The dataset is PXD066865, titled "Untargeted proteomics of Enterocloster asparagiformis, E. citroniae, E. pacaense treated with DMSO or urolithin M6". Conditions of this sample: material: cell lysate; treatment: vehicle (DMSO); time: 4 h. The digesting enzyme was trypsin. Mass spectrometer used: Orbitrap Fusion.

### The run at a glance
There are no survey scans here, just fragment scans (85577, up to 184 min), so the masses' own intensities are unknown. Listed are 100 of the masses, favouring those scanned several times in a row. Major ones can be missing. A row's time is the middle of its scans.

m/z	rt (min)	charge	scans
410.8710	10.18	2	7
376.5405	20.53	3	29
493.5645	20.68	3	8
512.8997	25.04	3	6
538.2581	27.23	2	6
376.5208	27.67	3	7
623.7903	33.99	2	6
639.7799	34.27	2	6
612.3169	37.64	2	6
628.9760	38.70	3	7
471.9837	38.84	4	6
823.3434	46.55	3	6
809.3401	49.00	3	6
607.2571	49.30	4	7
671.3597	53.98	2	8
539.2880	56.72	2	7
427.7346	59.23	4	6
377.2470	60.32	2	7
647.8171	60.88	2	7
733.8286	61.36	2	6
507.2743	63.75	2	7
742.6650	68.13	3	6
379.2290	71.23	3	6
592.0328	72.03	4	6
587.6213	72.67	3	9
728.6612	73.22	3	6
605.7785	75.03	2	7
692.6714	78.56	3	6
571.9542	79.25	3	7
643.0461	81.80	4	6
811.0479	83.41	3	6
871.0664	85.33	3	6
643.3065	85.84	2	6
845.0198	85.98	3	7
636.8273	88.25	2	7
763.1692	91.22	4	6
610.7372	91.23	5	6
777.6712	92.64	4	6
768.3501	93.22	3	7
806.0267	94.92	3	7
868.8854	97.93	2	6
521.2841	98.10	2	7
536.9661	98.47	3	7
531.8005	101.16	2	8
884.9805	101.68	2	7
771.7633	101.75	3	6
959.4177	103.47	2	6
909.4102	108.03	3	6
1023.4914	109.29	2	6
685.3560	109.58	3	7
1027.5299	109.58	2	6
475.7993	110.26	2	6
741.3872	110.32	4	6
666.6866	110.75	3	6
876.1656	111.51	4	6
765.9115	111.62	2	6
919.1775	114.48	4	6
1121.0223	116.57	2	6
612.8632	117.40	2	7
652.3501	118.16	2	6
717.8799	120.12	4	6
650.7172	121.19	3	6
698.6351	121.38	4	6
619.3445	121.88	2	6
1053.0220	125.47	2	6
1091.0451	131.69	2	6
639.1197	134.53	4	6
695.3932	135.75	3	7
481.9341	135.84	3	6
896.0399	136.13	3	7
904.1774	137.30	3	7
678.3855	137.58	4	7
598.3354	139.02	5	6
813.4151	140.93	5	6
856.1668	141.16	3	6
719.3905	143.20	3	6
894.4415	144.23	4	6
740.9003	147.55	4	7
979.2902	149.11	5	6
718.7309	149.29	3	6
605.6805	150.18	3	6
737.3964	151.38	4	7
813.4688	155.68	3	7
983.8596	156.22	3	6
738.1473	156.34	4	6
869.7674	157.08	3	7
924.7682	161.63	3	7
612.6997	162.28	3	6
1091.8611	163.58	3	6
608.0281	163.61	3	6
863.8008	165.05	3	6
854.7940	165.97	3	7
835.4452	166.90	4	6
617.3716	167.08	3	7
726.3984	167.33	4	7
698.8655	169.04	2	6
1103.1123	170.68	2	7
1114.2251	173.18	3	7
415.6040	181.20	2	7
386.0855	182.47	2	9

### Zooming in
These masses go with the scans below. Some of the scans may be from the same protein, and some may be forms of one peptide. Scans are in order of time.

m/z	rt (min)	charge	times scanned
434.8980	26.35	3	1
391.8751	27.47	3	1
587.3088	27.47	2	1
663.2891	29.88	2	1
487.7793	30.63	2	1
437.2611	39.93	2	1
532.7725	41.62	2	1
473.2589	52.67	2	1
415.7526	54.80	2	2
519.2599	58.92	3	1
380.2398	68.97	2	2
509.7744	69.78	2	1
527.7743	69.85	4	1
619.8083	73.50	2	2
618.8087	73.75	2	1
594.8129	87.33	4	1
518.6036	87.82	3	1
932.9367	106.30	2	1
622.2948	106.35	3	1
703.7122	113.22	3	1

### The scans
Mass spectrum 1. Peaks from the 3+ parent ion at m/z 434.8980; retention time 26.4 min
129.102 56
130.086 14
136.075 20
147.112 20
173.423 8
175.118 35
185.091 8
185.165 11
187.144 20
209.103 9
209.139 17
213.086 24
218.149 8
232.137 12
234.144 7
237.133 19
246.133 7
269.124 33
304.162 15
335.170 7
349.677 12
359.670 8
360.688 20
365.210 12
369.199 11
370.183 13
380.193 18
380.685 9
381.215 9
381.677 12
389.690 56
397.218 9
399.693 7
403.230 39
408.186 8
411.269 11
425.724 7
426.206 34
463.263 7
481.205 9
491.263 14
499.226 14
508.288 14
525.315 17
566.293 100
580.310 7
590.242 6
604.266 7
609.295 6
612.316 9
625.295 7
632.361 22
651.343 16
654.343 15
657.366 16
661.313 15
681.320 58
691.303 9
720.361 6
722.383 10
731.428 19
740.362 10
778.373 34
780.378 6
Matches:
#1 KKPGNPDYVER (prob. 99%)
Peak annotations: 129.102 -> b(2)++ | 136.075 -> Imm-Y | 175.118 -> y(1) | 185.091 -> int. PD-CO | 213.086 -> int. PD | 269.124 -> int. PGN | 304.162 -> y(2) | 360.688 -> b(7)-NH3++ | 369.199 -> b(7)++ | 380.685 -> y(6)-H2O++ | 389.690 -> y(6)++ | 397.218 -> int. KPGN | 403.230 -> y(3) | 411.269 -> b(4) | 481.205 -> int. PGNPD | 491.263 -> b(9)-H2O++ | 508.288 -> b(5)-NH3 | 525.315 -> b(5) | 566.293 -> y(4) | 681.320 -> y(5) | 720.361 -> b(7)-NH3 | 778.373 -> y(6)
Probably mixed in: HVETLAAK [z=2] - 147.112 -> y(1) | 218.149 -> y(2) | 237.133 -> b(2) | 580.310 -> b(5) | 632.361 -> y(6) | 651.343 -> b(6) | 722.383 -> b(7) | 731.428 -> y(7)

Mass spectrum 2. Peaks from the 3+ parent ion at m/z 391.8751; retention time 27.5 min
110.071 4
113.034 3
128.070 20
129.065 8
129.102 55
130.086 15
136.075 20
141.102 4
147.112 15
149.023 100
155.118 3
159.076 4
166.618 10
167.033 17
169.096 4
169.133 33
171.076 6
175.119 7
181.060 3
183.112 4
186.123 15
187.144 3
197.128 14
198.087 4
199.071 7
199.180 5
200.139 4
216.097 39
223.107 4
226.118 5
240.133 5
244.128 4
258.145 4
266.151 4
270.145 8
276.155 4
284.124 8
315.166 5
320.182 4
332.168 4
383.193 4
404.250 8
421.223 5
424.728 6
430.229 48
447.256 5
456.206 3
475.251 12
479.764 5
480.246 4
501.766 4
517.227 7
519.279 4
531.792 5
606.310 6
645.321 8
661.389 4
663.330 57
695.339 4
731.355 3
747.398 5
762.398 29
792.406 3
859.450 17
Matches:
#1 TNVPVGSDKEK (prob. 99%)
Peak annotations: 129.102 -> y(1)-H2O | 130.086 -> y(1)-NH3 | 147.112 -> y(1) | 198.087 -> b(2)-H2O | 199.071 -> b(2)-NH3 | 216.097 -> b(2) | 226.118 -> int. VGS-H2O | 244.128 -> int. VGS | 258.145 -> y(2)-H2O | 276.155 -> y(2) | 315.166 -> b(3) | 332.168 -> y(6)++ | 404.250 -> y(3) | 421.223 -> y(8)-H2O++ | 430.229 -> y(8)++ | 456.206 -> int. PVGSD | 479.764 -> y(9)++ | 519.279 -> y(4) | 606.310 -> y(5) | 645.321 -> y(6)-H2O | 663.330 -> y(6) | 762.398 -> y(7) | 859.450 -> y(8)

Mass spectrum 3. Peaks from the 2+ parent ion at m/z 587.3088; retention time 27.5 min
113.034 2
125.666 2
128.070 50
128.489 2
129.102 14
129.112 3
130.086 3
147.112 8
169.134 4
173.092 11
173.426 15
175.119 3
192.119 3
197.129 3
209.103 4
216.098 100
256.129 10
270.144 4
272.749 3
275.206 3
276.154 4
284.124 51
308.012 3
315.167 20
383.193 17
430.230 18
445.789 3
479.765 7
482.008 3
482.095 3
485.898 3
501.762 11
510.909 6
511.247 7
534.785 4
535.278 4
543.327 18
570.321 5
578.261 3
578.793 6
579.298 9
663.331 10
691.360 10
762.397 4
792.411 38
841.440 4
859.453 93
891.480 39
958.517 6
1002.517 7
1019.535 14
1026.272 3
Same neutral mass as scan 2, in a different charge state and at about the same time. The peaks in common include scan 2's b(3), y(1), y(2), y(6), y(7), y(8), y(8)++ and y(9)++.
Matches:
#1 TNVPVGSDKEK (prob. 99%)
Peak annotations: 129.102 -> y(1)-H2O | 130.086 -> y(1)-NH3 | 147.112 -> y(1) | 169.134 -> int. VP-CO | 197.129 -> int. VP | 216.098 -> b(2) | 276.154 -> y(2) | 315.167 -> b(3) | 430.230 -> y(8)++ | 479.765 -> y(9)++ | 578.793 -> precursor-NH3++ | 663.331 -> y(6) | 762.397 -> y(7) | 841.440 -> y(8)-H2O | 859.453 -> y(8) | 958.517 -> y(9)

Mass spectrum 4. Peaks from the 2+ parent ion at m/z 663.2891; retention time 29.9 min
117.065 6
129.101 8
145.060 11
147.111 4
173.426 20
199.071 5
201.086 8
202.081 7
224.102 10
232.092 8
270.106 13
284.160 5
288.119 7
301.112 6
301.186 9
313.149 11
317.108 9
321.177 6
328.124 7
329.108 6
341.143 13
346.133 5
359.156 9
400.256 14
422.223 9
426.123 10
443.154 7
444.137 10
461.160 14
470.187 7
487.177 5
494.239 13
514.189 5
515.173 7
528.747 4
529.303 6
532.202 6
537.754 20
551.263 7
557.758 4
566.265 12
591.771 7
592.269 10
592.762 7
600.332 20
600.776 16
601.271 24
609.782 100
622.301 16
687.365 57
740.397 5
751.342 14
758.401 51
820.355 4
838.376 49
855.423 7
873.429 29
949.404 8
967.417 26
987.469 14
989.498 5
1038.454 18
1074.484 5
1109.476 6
Matches:
#1 ESAAESEAETSSK (prob. 99%)
Peak annotations: 129.101 -> y(1)-H2O | 147.111 -> y(1) | 199.071 -> b(2)-H2O | 270.106 -> b(3)-H2O | 288.119 -> b(3) | 321.177 -> y(3) | 341.143 -> b(4)-H2O | 359.156 -> b(4) | 422.223 -> y(4) | 470.187 -> b(5)-H2O | 551.263 -> y(5) | 622.301 -> y(6) | 751.342 -> y(7) | 820.355 -> y(8)-H2O | 838.376 -> y(8) | 949.404 -> y(9)-H2O | 967.417 -> y(9) | 1038.454 -> y(10) | 1109.476 -> y(11)

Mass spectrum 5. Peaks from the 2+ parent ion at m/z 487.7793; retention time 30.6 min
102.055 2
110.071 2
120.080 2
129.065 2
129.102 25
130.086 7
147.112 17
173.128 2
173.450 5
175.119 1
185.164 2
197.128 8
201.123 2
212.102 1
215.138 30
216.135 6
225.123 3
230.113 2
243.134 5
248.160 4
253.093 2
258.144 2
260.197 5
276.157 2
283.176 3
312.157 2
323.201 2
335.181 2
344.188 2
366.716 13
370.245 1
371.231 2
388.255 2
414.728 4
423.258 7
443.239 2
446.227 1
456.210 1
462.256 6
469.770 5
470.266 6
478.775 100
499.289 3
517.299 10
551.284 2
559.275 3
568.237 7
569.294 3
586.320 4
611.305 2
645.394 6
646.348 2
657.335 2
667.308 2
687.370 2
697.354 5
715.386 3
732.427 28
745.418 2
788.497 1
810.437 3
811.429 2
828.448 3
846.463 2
Matches:
#1 ELSKEQLK (prob. 90%)
Peak annotations: 102.055 -> a(1) | 129.102 -> y(1)-H2O | 130.086 -> y(1)-NH3 | 147.112 -> y(1) | 173.128 -> int. LS-CO | 201.123 -> int. LS | 215.138 -> a(2) | 216.135 -> int. SK | 225.123 -> b(2)-H2O | 243.134 -> b(2) | 258.144 -> int. KE | 260.197 -> y(2) | 312.157 -> b(3)-H2O | 323.201 -> y(5)++ | 366.716 -> y(6)++ | 370.245 -> y(3)-H2O | 371.231 -> y(3)-NH3 | 388.255 -> y(3) | 414.728 -> b(7)++ | 423.258 -> y(7)++ | 478.775 -> precursor-H2O++ | 499.289 -> y(4)-H2O | 517.299 -> y(4) | 569.294 -> b(5)-H2O | 645.394 -> y(5) | 697.354 -> b(6)-H2O | 732.427 -> y(6) | 810.437 -> b(7)-H2O | 811.429 -> b(7)-NH3 | 828.448 -> b(7)

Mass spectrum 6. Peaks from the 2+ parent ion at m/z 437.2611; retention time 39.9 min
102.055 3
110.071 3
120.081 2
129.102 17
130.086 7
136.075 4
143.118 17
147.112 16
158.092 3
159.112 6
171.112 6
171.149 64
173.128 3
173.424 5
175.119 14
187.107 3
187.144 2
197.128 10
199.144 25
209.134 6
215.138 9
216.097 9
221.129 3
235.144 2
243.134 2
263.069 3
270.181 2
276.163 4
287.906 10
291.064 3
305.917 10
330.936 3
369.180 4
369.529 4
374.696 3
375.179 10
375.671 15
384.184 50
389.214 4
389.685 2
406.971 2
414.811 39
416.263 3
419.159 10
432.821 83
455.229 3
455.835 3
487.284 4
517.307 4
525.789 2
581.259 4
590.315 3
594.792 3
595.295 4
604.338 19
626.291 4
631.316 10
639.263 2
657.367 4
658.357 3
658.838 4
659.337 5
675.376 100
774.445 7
Matches:
#1 VVASTQIR (prob. 99%)
Peak annotations: 158.092 -> y(1)-NH3 | 171.149 -> a(2) | 175.119 -> y(1) | 199.144 -> b(2) | 270.181 -> b(3) | 416.263 -> y(3) | 517.307 -> y(4) | 604.338 -> y(5) | 657.367 -> y(6)-H2O | 658.357 -> y(6)-NH3 | 675.376 -> y(6) | 774.445 -> y(7)

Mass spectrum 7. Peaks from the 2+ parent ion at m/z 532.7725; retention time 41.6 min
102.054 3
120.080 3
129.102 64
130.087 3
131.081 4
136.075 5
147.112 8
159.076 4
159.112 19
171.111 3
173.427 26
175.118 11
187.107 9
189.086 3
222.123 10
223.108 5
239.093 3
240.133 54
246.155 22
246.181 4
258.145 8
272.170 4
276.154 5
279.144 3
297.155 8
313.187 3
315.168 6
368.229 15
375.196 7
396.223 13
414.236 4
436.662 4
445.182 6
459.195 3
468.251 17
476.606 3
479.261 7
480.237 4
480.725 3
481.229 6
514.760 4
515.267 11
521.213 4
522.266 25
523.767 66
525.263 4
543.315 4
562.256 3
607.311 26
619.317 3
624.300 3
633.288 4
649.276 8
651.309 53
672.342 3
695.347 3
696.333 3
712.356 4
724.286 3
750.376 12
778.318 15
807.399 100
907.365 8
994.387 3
Matches:
#1 EKGVEFEAR (prob. 99%)
Peak annotations: 102.054 -> a(1) | 120.080 -> Imm-F | 175.118 -> y(1) | 240.133 -> b(2)-H2O | 246.155 -> y(2) | 258.145 -> b(2) | 297.155 -> b(3)-H2O | 315.168 -> b(3) | 375.196 -> y(3) | 396.223 -> b(4)-H2O | 414.236 -> b(4) | 468.251 -> y(8)++ | 522.266 -> y(4) | 523.767 -> precursor-H2O++ | 525.263 -> b(5)-H2O | 633.288 -> y(5)-H2O | 651.309 -> y(5) | 672.342 -> b(6)-H2O | 750.376 -> y(6) | 807.399 -> y(7)

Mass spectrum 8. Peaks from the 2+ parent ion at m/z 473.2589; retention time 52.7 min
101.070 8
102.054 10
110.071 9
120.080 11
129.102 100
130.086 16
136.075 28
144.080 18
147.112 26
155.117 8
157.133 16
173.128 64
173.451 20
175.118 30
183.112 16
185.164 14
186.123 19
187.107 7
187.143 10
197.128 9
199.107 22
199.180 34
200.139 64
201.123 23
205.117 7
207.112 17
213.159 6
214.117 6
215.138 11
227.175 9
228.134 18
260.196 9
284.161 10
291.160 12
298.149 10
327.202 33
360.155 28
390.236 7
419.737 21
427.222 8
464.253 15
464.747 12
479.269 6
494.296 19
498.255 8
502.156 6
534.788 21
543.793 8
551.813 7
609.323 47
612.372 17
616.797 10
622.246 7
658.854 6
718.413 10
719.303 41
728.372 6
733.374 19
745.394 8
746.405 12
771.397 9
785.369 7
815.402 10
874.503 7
Matches: no confident match

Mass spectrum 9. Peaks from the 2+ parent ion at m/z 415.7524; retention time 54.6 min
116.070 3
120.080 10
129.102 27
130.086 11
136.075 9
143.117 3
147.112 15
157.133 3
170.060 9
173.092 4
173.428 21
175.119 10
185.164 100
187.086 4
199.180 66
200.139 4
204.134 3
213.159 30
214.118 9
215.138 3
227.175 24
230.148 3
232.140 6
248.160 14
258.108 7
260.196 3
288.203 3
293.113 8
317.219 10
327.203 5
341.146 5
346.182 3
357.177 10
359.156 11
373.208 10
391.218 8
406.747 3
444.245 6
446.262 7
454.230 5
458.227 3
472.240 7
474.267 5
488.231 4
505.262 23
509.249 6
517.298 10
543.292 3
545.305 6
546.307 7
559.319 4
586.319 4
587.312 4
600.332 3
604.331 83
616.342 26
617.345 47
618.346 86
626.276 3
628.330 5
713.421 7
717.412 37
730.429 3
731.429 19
Matches:
#1 VLTAEGIK (prob. 99%)
Peak annotations: 129.102 -> y(1)-H2O | 130.086 -> y(1)-NH3 | 147.112 -> y(1) | 185.164 -> a(2) | 213.159 -> b(2) | 258.108 -> int. AEG | 260.196 -> y(2) | 317.219 -> y(3) | 359.156 -> int. TAEG | 406.747 -> precursor-H2O++ | 446.262 -> y(4) | 517.298 -> y(5) | 600.332 -> y(6)-H2O | 618.346 -> y(6) | 713.421 -> y(7)-H2O | 731.429 -> y(7)

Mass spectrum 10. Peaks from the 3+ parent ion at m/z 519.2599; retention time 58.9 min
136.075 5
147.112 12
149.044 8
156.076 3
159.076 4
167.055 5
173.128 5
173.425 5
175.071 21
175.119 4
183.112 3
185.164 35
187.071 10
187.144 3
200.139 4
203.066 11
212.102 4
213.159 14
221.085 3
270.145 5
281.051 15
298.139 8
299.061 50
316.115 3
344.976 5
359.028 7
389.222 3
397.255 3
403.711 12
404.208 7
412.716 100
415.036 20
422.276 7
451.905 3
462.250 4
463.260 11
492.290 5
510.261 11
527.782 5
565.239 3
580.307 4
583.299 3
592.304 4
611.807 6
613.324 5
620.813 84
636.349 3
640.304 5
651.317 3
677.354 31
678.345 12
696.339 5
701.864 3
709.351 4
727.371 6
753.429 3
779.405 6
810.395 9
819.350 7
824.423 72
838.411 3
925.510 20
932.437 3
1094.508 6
Matches:
#1 DSIGEEPYKDFKK (prob. 99%)
Peak annotations: 136.075 -> Imm-Y | 147.112 -> y(1) | 175.071 -> a(2) | 203.066 -> b(2) | 298.139 -> b(3)-H2O | 316.115 -> int. GEE | 422.276 -> y(3) | 451.905 -> y(11)+++ | 463.260 -> y(7)++ | 527.782 -> y(8)++ | 583.299 -> y(9)-H2O++ | 592.304 -> y(9)++ | 611.807 -> y(10)-H2O++ | 620.813 -> y(10)++ | 677.354 -> y(11)++ | 779.405 -> int. PYKDFK | 925.510 -> y(7)

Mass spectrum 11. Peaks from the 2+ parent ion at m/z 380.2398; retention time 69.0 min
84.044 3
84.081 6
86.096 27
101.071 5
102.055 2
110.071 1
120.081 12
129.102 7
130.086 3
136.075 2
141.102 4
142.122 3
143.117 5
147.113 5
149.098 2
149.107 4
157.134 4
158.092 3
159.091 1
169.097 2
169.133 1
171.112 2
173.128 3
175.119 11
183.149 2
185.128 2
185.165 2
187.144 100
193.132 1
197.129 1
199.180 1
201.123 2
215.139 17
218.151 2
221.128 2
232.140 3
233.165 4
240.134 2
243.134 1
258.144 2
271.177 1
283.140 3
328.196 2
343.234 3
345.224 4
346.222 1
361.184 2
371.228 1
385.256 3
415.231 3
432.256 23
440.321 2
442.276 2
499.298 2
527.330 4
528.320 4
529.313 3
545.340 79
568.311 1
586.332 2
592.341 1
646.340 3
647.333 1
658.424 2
Matches:
#1 TILSGIR (prob. 99%)
Peak annotations: 86.096 -> Imm-L/I | 143.117 -> int. GI-CO | 158.092 -> y(1)-NH3 | 171.112 -> int. GI | 173.128 -> int. LS-CO | 175.119 -> y(1) | 187.144 -> a(2) | 197.129 -> b(2)-H2O | 201.123 -> int. LS | 215.139 -> b(2) | 240.134 -> int. LSG-H2O | 258.144 -> int. LSG | 271.177 -> y(2)-NH3 | 328.196 -> y(3)-NH3 | 345.224 -> y(3) | 371.228 -> int. ILSG | 415.231 -> y(4)-NH3 | 432.256 -> y(4) | 527.330 -> y(5)-H2O | 545.340 -> y(5) | 658.424 -> y(6)

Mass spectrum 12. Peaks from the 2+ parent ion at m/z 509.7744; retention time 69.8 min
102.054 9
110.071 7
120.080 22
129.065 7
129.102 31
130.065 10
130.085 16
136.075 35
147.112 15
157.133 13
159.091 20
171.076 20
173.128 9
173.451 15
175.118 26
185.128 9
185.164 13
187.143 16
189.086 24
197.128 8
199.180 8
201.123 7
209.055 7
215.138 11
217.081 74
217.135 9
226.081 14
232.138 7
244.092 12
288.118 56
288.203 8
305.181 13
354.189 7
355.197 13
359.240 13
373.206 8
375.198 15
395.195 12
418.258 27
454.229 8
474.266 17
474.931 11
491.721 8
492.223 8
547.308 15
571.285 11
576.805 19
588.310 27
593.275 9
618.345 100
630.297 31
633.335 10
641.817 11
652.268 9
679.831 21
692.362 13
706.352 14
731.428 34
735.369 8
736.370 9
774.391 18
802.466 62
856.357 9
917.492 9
Matches:
#1 TDAIAELSAK (prob. 99%)
Peak annotations: 102.054 -> Imm-E | 129.102 -> y(1)-H2O | 130.085 -> y(1)-NH3 | 147.112 -> y(1) | 157.133 -> int. AI-CO | 185.128 -> int. AI | 189.086 -> a(2) | 201.123 -> y(2)-NH3 | 217.081 -> b(2) | 288.118 -> b(3) | 305.181 -> y(3) | 454.229 -> b(5)-H2O | 547.308 -> y(5) | 618.345 -> y(6) | 731.428 -> y(7) | 802.466 -> y(8) | 917.492 -> y(9)

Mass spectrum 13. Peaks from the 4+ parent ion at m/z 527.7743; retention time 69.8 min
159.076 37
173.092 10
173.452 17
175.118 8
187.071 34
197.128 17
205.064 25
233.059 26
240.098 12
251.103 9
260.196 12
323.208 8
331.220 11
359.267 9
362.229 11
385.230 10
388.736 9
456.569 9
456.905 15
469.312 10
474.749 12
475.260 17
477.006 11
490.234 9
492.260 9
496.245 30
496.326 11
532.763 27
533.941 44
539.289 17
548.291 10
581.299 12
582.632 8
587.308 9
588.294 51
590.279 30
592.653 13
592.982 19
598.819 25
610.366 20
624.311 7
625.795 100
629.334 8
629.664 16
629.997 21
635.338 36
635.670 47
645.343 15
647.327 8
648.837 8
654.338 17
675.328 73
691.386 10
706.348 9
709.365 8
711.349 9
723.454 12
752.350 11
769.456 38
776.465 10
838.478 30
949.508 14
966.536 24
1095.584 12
Matches:
#1 GEQQKVNQTEQDLNHVLK (prob. 99%)
Peak annotations: 159.076 -> a(2) | 187.071 -> b(2) | 260.196 -> y(2) | 359.267 -> y(3) | 362.229 -> y(6)++ | 475.260 -> y(8)-NH3++ | 496.326 -> y(4) | 539.289 -> y(9)-H2O++ | 548.291 -> y(9)++ | 598.819 -> y(10)++ | 610.366 -> y(5) | 654.338 -> y(11)-NH3++ | 711.349 -> y(12)-NH3++ | 723.454 -> y(6) | 838.478 -> y(7) | 949.508 -> y(8)-NH3 | 966.536 -> y(8) | 1095.584 -> y(9)

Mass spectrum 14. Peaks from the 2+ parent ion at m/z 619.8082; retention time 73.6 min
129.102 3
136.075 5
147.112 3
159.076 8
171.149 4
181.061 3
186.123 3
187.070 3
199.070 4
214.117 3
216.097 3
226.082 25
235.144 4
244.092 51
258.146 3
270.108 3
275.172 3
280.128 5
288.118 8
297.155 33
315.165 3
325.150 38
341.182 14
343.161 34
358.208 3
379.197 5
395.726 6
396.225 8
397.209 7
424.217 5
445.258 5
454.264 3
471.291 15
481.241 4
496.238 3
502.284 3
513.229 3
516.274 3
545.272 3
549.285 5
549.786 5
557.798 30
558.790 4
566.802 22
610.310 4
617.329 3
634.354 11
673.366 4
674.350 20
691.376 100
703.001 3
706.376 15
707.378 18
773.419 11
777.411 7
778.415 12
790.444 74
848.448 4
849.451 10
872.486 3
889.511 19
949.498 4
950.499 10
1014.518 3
Matches:
#1 TGETAAPIDFSK selected as M+2 (prob. 85%)
Peak annotations: 129.102 -> y(1)-H2O | 147.112 -> y(1) | 159.076 -> b(2) | 270.108 -> b(3)-H2O | 288.118 -> b(3) | 496.238 -> y(4) | 513.229 -> b(6)-H2O | 706.376 -> y(6) | 707.378 -> y(6) isotope | 777.411 -> y(7) | 778.415 -> y(7) isotope | 848.448 -> y(8) | 849.451 -> y(8) isotope | 949.498 -> y(9) | 950.499 -> y(9) isotope

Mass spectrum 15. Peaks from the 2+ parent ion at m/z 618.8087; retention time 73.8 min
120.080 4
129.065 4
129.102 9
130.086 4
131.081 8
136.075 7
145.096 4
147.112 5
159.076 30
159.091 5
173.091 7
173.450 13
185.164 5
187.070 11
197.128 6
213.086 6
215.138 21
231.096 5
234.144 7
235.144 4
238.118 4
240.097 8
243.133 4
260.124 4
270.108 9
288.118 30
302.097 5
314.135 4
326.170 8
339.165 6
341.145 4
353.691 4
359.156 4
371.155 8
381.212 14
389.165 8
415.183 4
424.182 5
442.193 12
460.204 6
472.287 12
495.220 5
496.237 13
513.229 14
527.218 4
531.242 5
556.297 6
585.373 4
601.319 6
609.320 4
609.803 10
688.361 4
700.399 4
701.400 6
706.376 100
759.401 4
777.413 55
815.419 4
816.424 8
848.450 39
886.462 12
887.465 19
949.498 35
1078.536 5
Matches:
#1 TGETAAPIDFSK (prob. 99%)
Peak annotations: 120.080 -> Imm-F | 129.102 -> y(1)-H2O | 130.086 -> y(1)-NH3 | 131.081 -> a(2) | 145.096 -> int. TA-CO | 147.112 -> y(1) | 159.076 -> b(2) | 173.091 -> int. TA | 187.070 -> int. GE | 213.086 -> int. ET-H2O | 231.096 -> int. ET | 234.144 -> y(2) | 260.124 -> a(3) | 270.108 -> b(3)-H2O | 288.118 -> b(3) | 326.170 -> int. PID | 353.691 -> y(6)++ | 359.156 -> int. GETA | 371.155 -> b(4)-H2O | 381.212 -> y(3) | 389.165 -> b(4) | 442.193 -> b(5)-H2O | 460.204 -> b(5) | 496.237 -> y(4) | 513.229 -> b(6)-H2O | 531.242 -> b(6) | 609.320 -> y(5) | 609.803 -> precursor-H2O++ | 688.361 -> y(6)-H2O | 706.376 -> y(6) | 759.401 -> y(7)-H2O | 777.413 -> y(7) | 848.450 -> y(8) | 949.498 -> y(9) | 1078.536 -> y(10)

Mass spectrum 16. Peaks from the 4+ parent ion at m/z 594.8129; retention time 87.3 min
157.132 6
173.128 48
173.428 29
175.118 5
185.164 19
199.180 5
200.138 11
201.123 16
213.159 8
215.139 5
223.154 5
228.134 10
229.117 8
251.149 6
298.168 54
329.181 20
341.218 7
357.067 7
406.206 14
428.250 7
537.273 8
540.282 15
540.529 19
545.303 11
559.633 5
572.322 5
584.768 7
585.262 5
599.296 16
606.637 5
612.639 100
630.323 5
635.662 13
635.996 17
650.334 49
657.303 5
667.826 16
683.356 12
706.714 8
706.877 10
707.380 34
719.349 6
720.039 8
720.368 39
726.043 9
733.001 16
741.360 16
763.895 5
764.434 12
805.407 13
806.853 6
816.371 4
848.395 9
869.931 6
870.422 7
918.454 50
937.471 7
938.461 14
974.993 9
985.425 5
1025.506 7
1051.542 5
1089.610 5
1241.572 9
Matches:
#1 SLQVLPEKFHGLTDTDTRYR (prob. 99%)
Peak annotations: 173.128 -> a(2) | 175.118 -> y(1) | 185.164 -> int. VL-CO | 200.138 -> int. QV-CO | 201.123 -> b(2) | 213.159 -> int. VL | 215.139 -> int. LT | 228.134 -> int. QV | 298.168 -> y(4)++ | 329.181 -> b(3) | 341.218 -> int. LQV | 406.206 -> y(6)++ | 428.250 -> b(4) | 537.273 -> y(13)+++ | 599.296 -> y(10)++ | 612.639 -> y(15)+++ | 650.334 -> y(16)+++ | 667.826 -> y(11)++ | 683.356 -> y(17)+++ | 726.043 -> y(18)+++ | 741.360 -> y(12)++ | 805.407 -> y(13)++ | 869.931 -> y(14)++ | 918.454 -> y(15)++ | 974.993 -> y(16)++

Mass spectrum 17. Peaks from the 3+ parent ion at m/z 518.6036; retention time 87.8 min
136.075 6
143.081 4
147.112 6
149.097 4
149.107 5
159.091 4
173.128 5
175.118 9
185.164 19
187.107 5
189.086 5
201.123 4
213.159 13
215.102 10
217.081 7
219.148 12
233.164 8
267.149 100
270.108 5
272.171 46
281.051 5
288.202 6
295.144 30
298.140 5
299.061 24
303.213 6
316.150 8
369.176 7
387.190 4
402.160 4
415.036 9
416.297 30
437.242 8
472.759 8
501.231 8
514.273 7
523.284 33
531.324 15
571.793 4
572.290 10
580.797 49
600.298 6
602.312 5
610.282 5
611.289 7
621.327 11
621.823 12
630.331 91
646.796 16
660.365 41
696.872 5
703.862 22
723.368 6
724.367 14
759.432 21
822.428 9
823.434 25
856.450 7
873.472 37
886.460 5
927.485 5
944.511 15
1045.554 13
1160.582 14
Matches:
#1 FFVDTANVEDIRK (prob. 99%)
Peak annotations: 147.112 -> y(1) | 187.107 -> int. VD-CO | 189.086 -> int. DT-CO | 215.102 -> int. VD | 217.081 -> int. DT | 267.149 -> a(2) | 295.144 -> b(2) | 298.140 -> int. VDT-H2O | 303.213 -> y(2) | 316.150 -> int. VDT | 402.160 -> int. DTAN | 416.297 -> y(3) | 437.242 -> y(7)++ | 472.759 -> y(8)++ | 514.273 -> y(9)-H2O++ | 523.284 -> y(9)++ | 531.324 -> y(4) | 571.793 -> y(10)-H2O++ | 572.290 -> y(10)-NH3++ | 580.797 -> y(10)++ | 610.282 -> b(5) | 621.327 -> y(11)-H2O++ | 621.823 -> y(11)-NH3++ | 630.331 -> y(11)++ | 660.365 -> y(5) | 703.862 -> y(12)++ | 759.432 -> y(6) | 856.450 -> y(7)-NH3 | 873.472 -> y(7) | 927.485 -> y(8)-NH3 | 944.511 -> y(8) | 1045.554 -> y(9) | 1160.582 -> y(10)

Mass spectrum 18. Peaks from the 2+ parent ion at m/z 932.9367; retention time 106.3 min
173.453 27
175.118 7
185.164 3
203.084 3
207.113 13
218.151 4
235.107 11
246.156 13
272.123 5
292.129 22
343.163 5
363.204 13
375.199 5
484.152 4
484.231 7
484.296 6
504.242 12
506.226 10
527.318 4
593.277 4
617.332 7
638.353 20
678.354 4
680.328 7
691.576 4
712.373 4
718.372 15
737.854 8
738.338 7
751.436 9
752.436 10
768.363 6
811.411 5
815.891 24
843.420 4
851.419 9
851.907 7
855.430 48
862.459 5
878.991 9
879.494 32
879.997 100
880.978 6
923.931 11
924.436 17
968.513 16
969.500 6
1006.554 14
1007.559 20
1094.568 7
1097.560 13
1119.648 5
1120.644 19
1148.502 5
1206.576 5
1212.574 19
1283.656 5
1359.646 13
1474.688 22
Matches:
#1 YAGVDFDEIHTLEEAR (prob. 99%)
Peak annotations: 175.118 -> y(1) | 207.113 -> a(2) | 235.107 -> b(2) | 246.156 -> y(2) | 272.123 -> int. GVD | 292.129 -> b(3) | 343.163 -> int. AGVD | 375.199 -> y(3) | 504.242 -> y(4) | 506.226 -> b(5) | 617.332 -> y(5) | 680.328 -> y(11)++ | 718.372 -> y(6) | 737.854 -> y(12)++ | 815.891 -> y(14)++ | 851.419 -> y(15)++ | 855.430 -> y(7) | 923.931 -> precursor-H2O++ | 924.436 -> precursor-NH3++ | 968.513 -> y(8) | 1097.560 -> y(9) | 1212.574 -> y(10) | 1359.646 -> y(11) | 1474.688 -> y(12)

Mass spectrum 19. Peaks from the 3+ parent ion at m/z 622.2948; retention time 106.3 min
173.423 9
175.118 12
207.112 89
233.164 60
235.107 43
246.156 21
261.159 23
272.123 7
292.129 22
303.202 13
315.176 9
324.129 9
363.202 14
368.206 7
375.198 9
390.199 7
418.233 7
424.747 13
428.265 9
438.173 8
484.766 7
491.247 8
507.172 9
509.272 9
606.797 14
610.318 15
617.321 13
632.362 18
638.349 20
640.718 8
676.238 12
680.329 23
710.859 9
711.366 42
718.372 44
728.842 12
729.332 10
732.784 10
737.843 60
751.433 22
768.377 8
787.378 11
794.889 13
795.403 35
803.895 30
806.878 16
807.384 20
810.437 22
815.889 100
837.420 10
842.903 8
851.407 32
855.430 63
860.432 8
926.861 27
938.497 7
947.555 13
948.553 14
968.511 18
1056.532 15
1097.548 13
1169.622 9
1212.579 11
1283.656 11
Same neutral mass as scan 18, at another charge and at about the same time. Recurring here: that scan's y(7), y(8), y(9), y(10), y(11)++, y(12)++, y(14)++ and y(15)++.
Matches:
#1 YAGVDFDEIHTLEEAR (prob. 99%)
Peak annotations: 175.118 -> y(1) | 207.112 -> a(2) | 235.107 -> b(2) | 246.156 -> y(2) | 272.123 -> int. GVD | 292.129 -> b(3) | 375.198 -> y(3) | 484.766 -> y(8)++ | 507.172 -> int. DFDE | 606.797 -> y(10)++ | 617.321 -> y(5) | 680.329 -> y(11)++ | 718.372 -> y(6) | 728.842 -> y(12)-H2O++ | 729.332 -> y(12)-NH3++ | 737.843 -> y(12)++ | 787.378 -> y(13)++ | 806.878 -> y(14)-H2O++ | 807.384 -> y(14)-H2O++ isotope | 815.889 -> y(14)++ | 837.420 -> y(7)-H2O | 851.407 -> y(15)++ | 855.430 -> y(7) | 968.511 -> y(8) | 1097.548 -> y(9) | 1212.579 -> y(10)
Probably mixed in: FIADHNINFYTIDGVK [z=3] - 261.159 -> b(2) | 303.202 -> y(3) | 632.362 -> y(6) | 1056.532 -> y(9) | 1169.622 -> y(10) | 1283.656 -> y(11)

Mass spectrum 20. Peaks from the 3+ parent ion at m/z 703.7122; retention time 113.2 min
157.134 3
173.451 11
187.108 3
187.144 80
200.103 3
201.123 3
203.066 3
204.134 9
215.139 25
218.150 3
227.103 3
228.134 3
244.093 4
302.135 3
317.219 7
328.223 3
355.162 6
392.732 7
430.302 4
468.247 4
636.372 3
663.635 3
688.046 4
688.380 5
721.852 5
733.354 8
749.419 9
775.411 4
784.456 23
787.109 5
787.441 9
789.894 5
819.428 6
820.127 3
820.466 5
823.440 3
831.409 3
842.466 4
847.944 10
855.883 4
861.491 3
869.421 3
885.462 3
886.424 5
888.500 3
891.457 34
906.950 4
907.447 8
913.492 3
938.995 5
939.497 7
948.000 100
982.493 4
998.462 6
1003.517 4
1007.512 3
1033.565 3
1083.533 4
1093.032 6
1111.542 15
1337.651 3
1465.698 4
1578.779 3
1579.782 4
Matches:
#1 TILSGIREYYEPEQLIGK (prob. 99%)
Peak annotations: 187.108 -> y(2)-NH3 | 187.144 -> a(2) | 201.123 -> int. LS | 204.134 -> y(2) | 215.139 -> b(2) | 227.103 -> int. EP | 317.219 -> y(3) | 328.223 -> b(3) | 355.162 -> int. PEQ | 392.732 -> y(7)++ | 430.302 -> y(4) | 468.247 -> int. PEQL | 784.456 -> y(7) | 819.428 -> y(13)++ | 831.409 -> b(14)-H2O++ | 847.944 -> y(14)++ | 891.457 -> y(15)++ | 913.492 -> y(8) | 938.995 -> y(16)-H2O++ | 939.497 -> y(16)-H2O++ isotope | 948.000 -> y(16)++ | 1033.565 -> b(9)

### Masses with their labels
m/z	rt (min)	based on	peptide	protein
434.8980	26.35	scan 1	KKPGNPDYVER	lysS
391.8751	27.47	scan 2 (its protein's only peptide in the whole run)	TNVPVGSDKEK	L-dopachrome isomerase (C0D7H6) (rests on one peptide)
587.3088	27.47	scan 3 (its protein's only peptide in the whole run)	TNVPVGSDKEK	L-dopachrome isomerase (C0D7H6) (rests on one peptide)
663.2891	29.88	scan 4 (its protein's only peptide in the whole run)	ESAAESEAETSSK	Uncharacterized protein (C0CZR2) (rests on one peptide)
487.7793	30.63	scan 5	ELSKEQLK	-
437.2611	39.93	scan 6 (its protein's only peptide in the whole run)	VVASTQIR	Carbon-monoxide dehydrogenase medium subunit (A0AA41FE09) (rests on one peptide)
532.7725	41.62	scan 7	EKGVEFEAR	lysS
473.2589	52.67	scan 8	no label	-
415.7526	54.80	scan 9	VLTAEGIK	fsa
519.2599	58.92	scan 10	DSIGEEPYKDFKK	lysS
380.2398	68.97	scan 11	TILSGIR	lysS
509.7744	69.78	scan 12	TDAIAELSAK	lysS
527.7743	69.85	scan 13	GEQQKVNQTEQDLNHVLK	lysS
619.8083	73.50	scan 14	TGETAAPIDFSK selected as M+2	lysS
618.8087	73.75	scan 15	TGETAAPIDFSK	lysS
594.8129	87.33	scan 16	SLQVLPEKFHGLTDTDTRYR	lysS
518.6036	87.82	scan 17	FFVDTANVEDIRK	fsa
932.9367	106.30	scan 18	YAGVDFDEIHTLEEAR	lysS
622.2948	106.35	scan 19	YAGVDFDEIHTLEEAR	lysS
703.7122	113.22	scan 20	TILSGIREYYEPEQLIGK	lysS

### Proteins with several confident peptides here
- Scans 1, 7, 10, 11, 12, 13, 14, 15, 16, 18, 19 and 20: 10 peptides of Lysine--tRNA ligase (lysS, A0ABV2FU65, Enterocloster citroniae). These scans cover residues 2-19, 96-108, 142-161, 329-344, 349-357, 395-405, 508-529 and 581-598 of its 649 residues.
- Scans 9 and 17: 2 peptides of Probable transaldolase (fsa, A0ABV1CYZ9, Enterocloster hominis). These scans cover residues 3-15 and 98-105 of its 217 residues.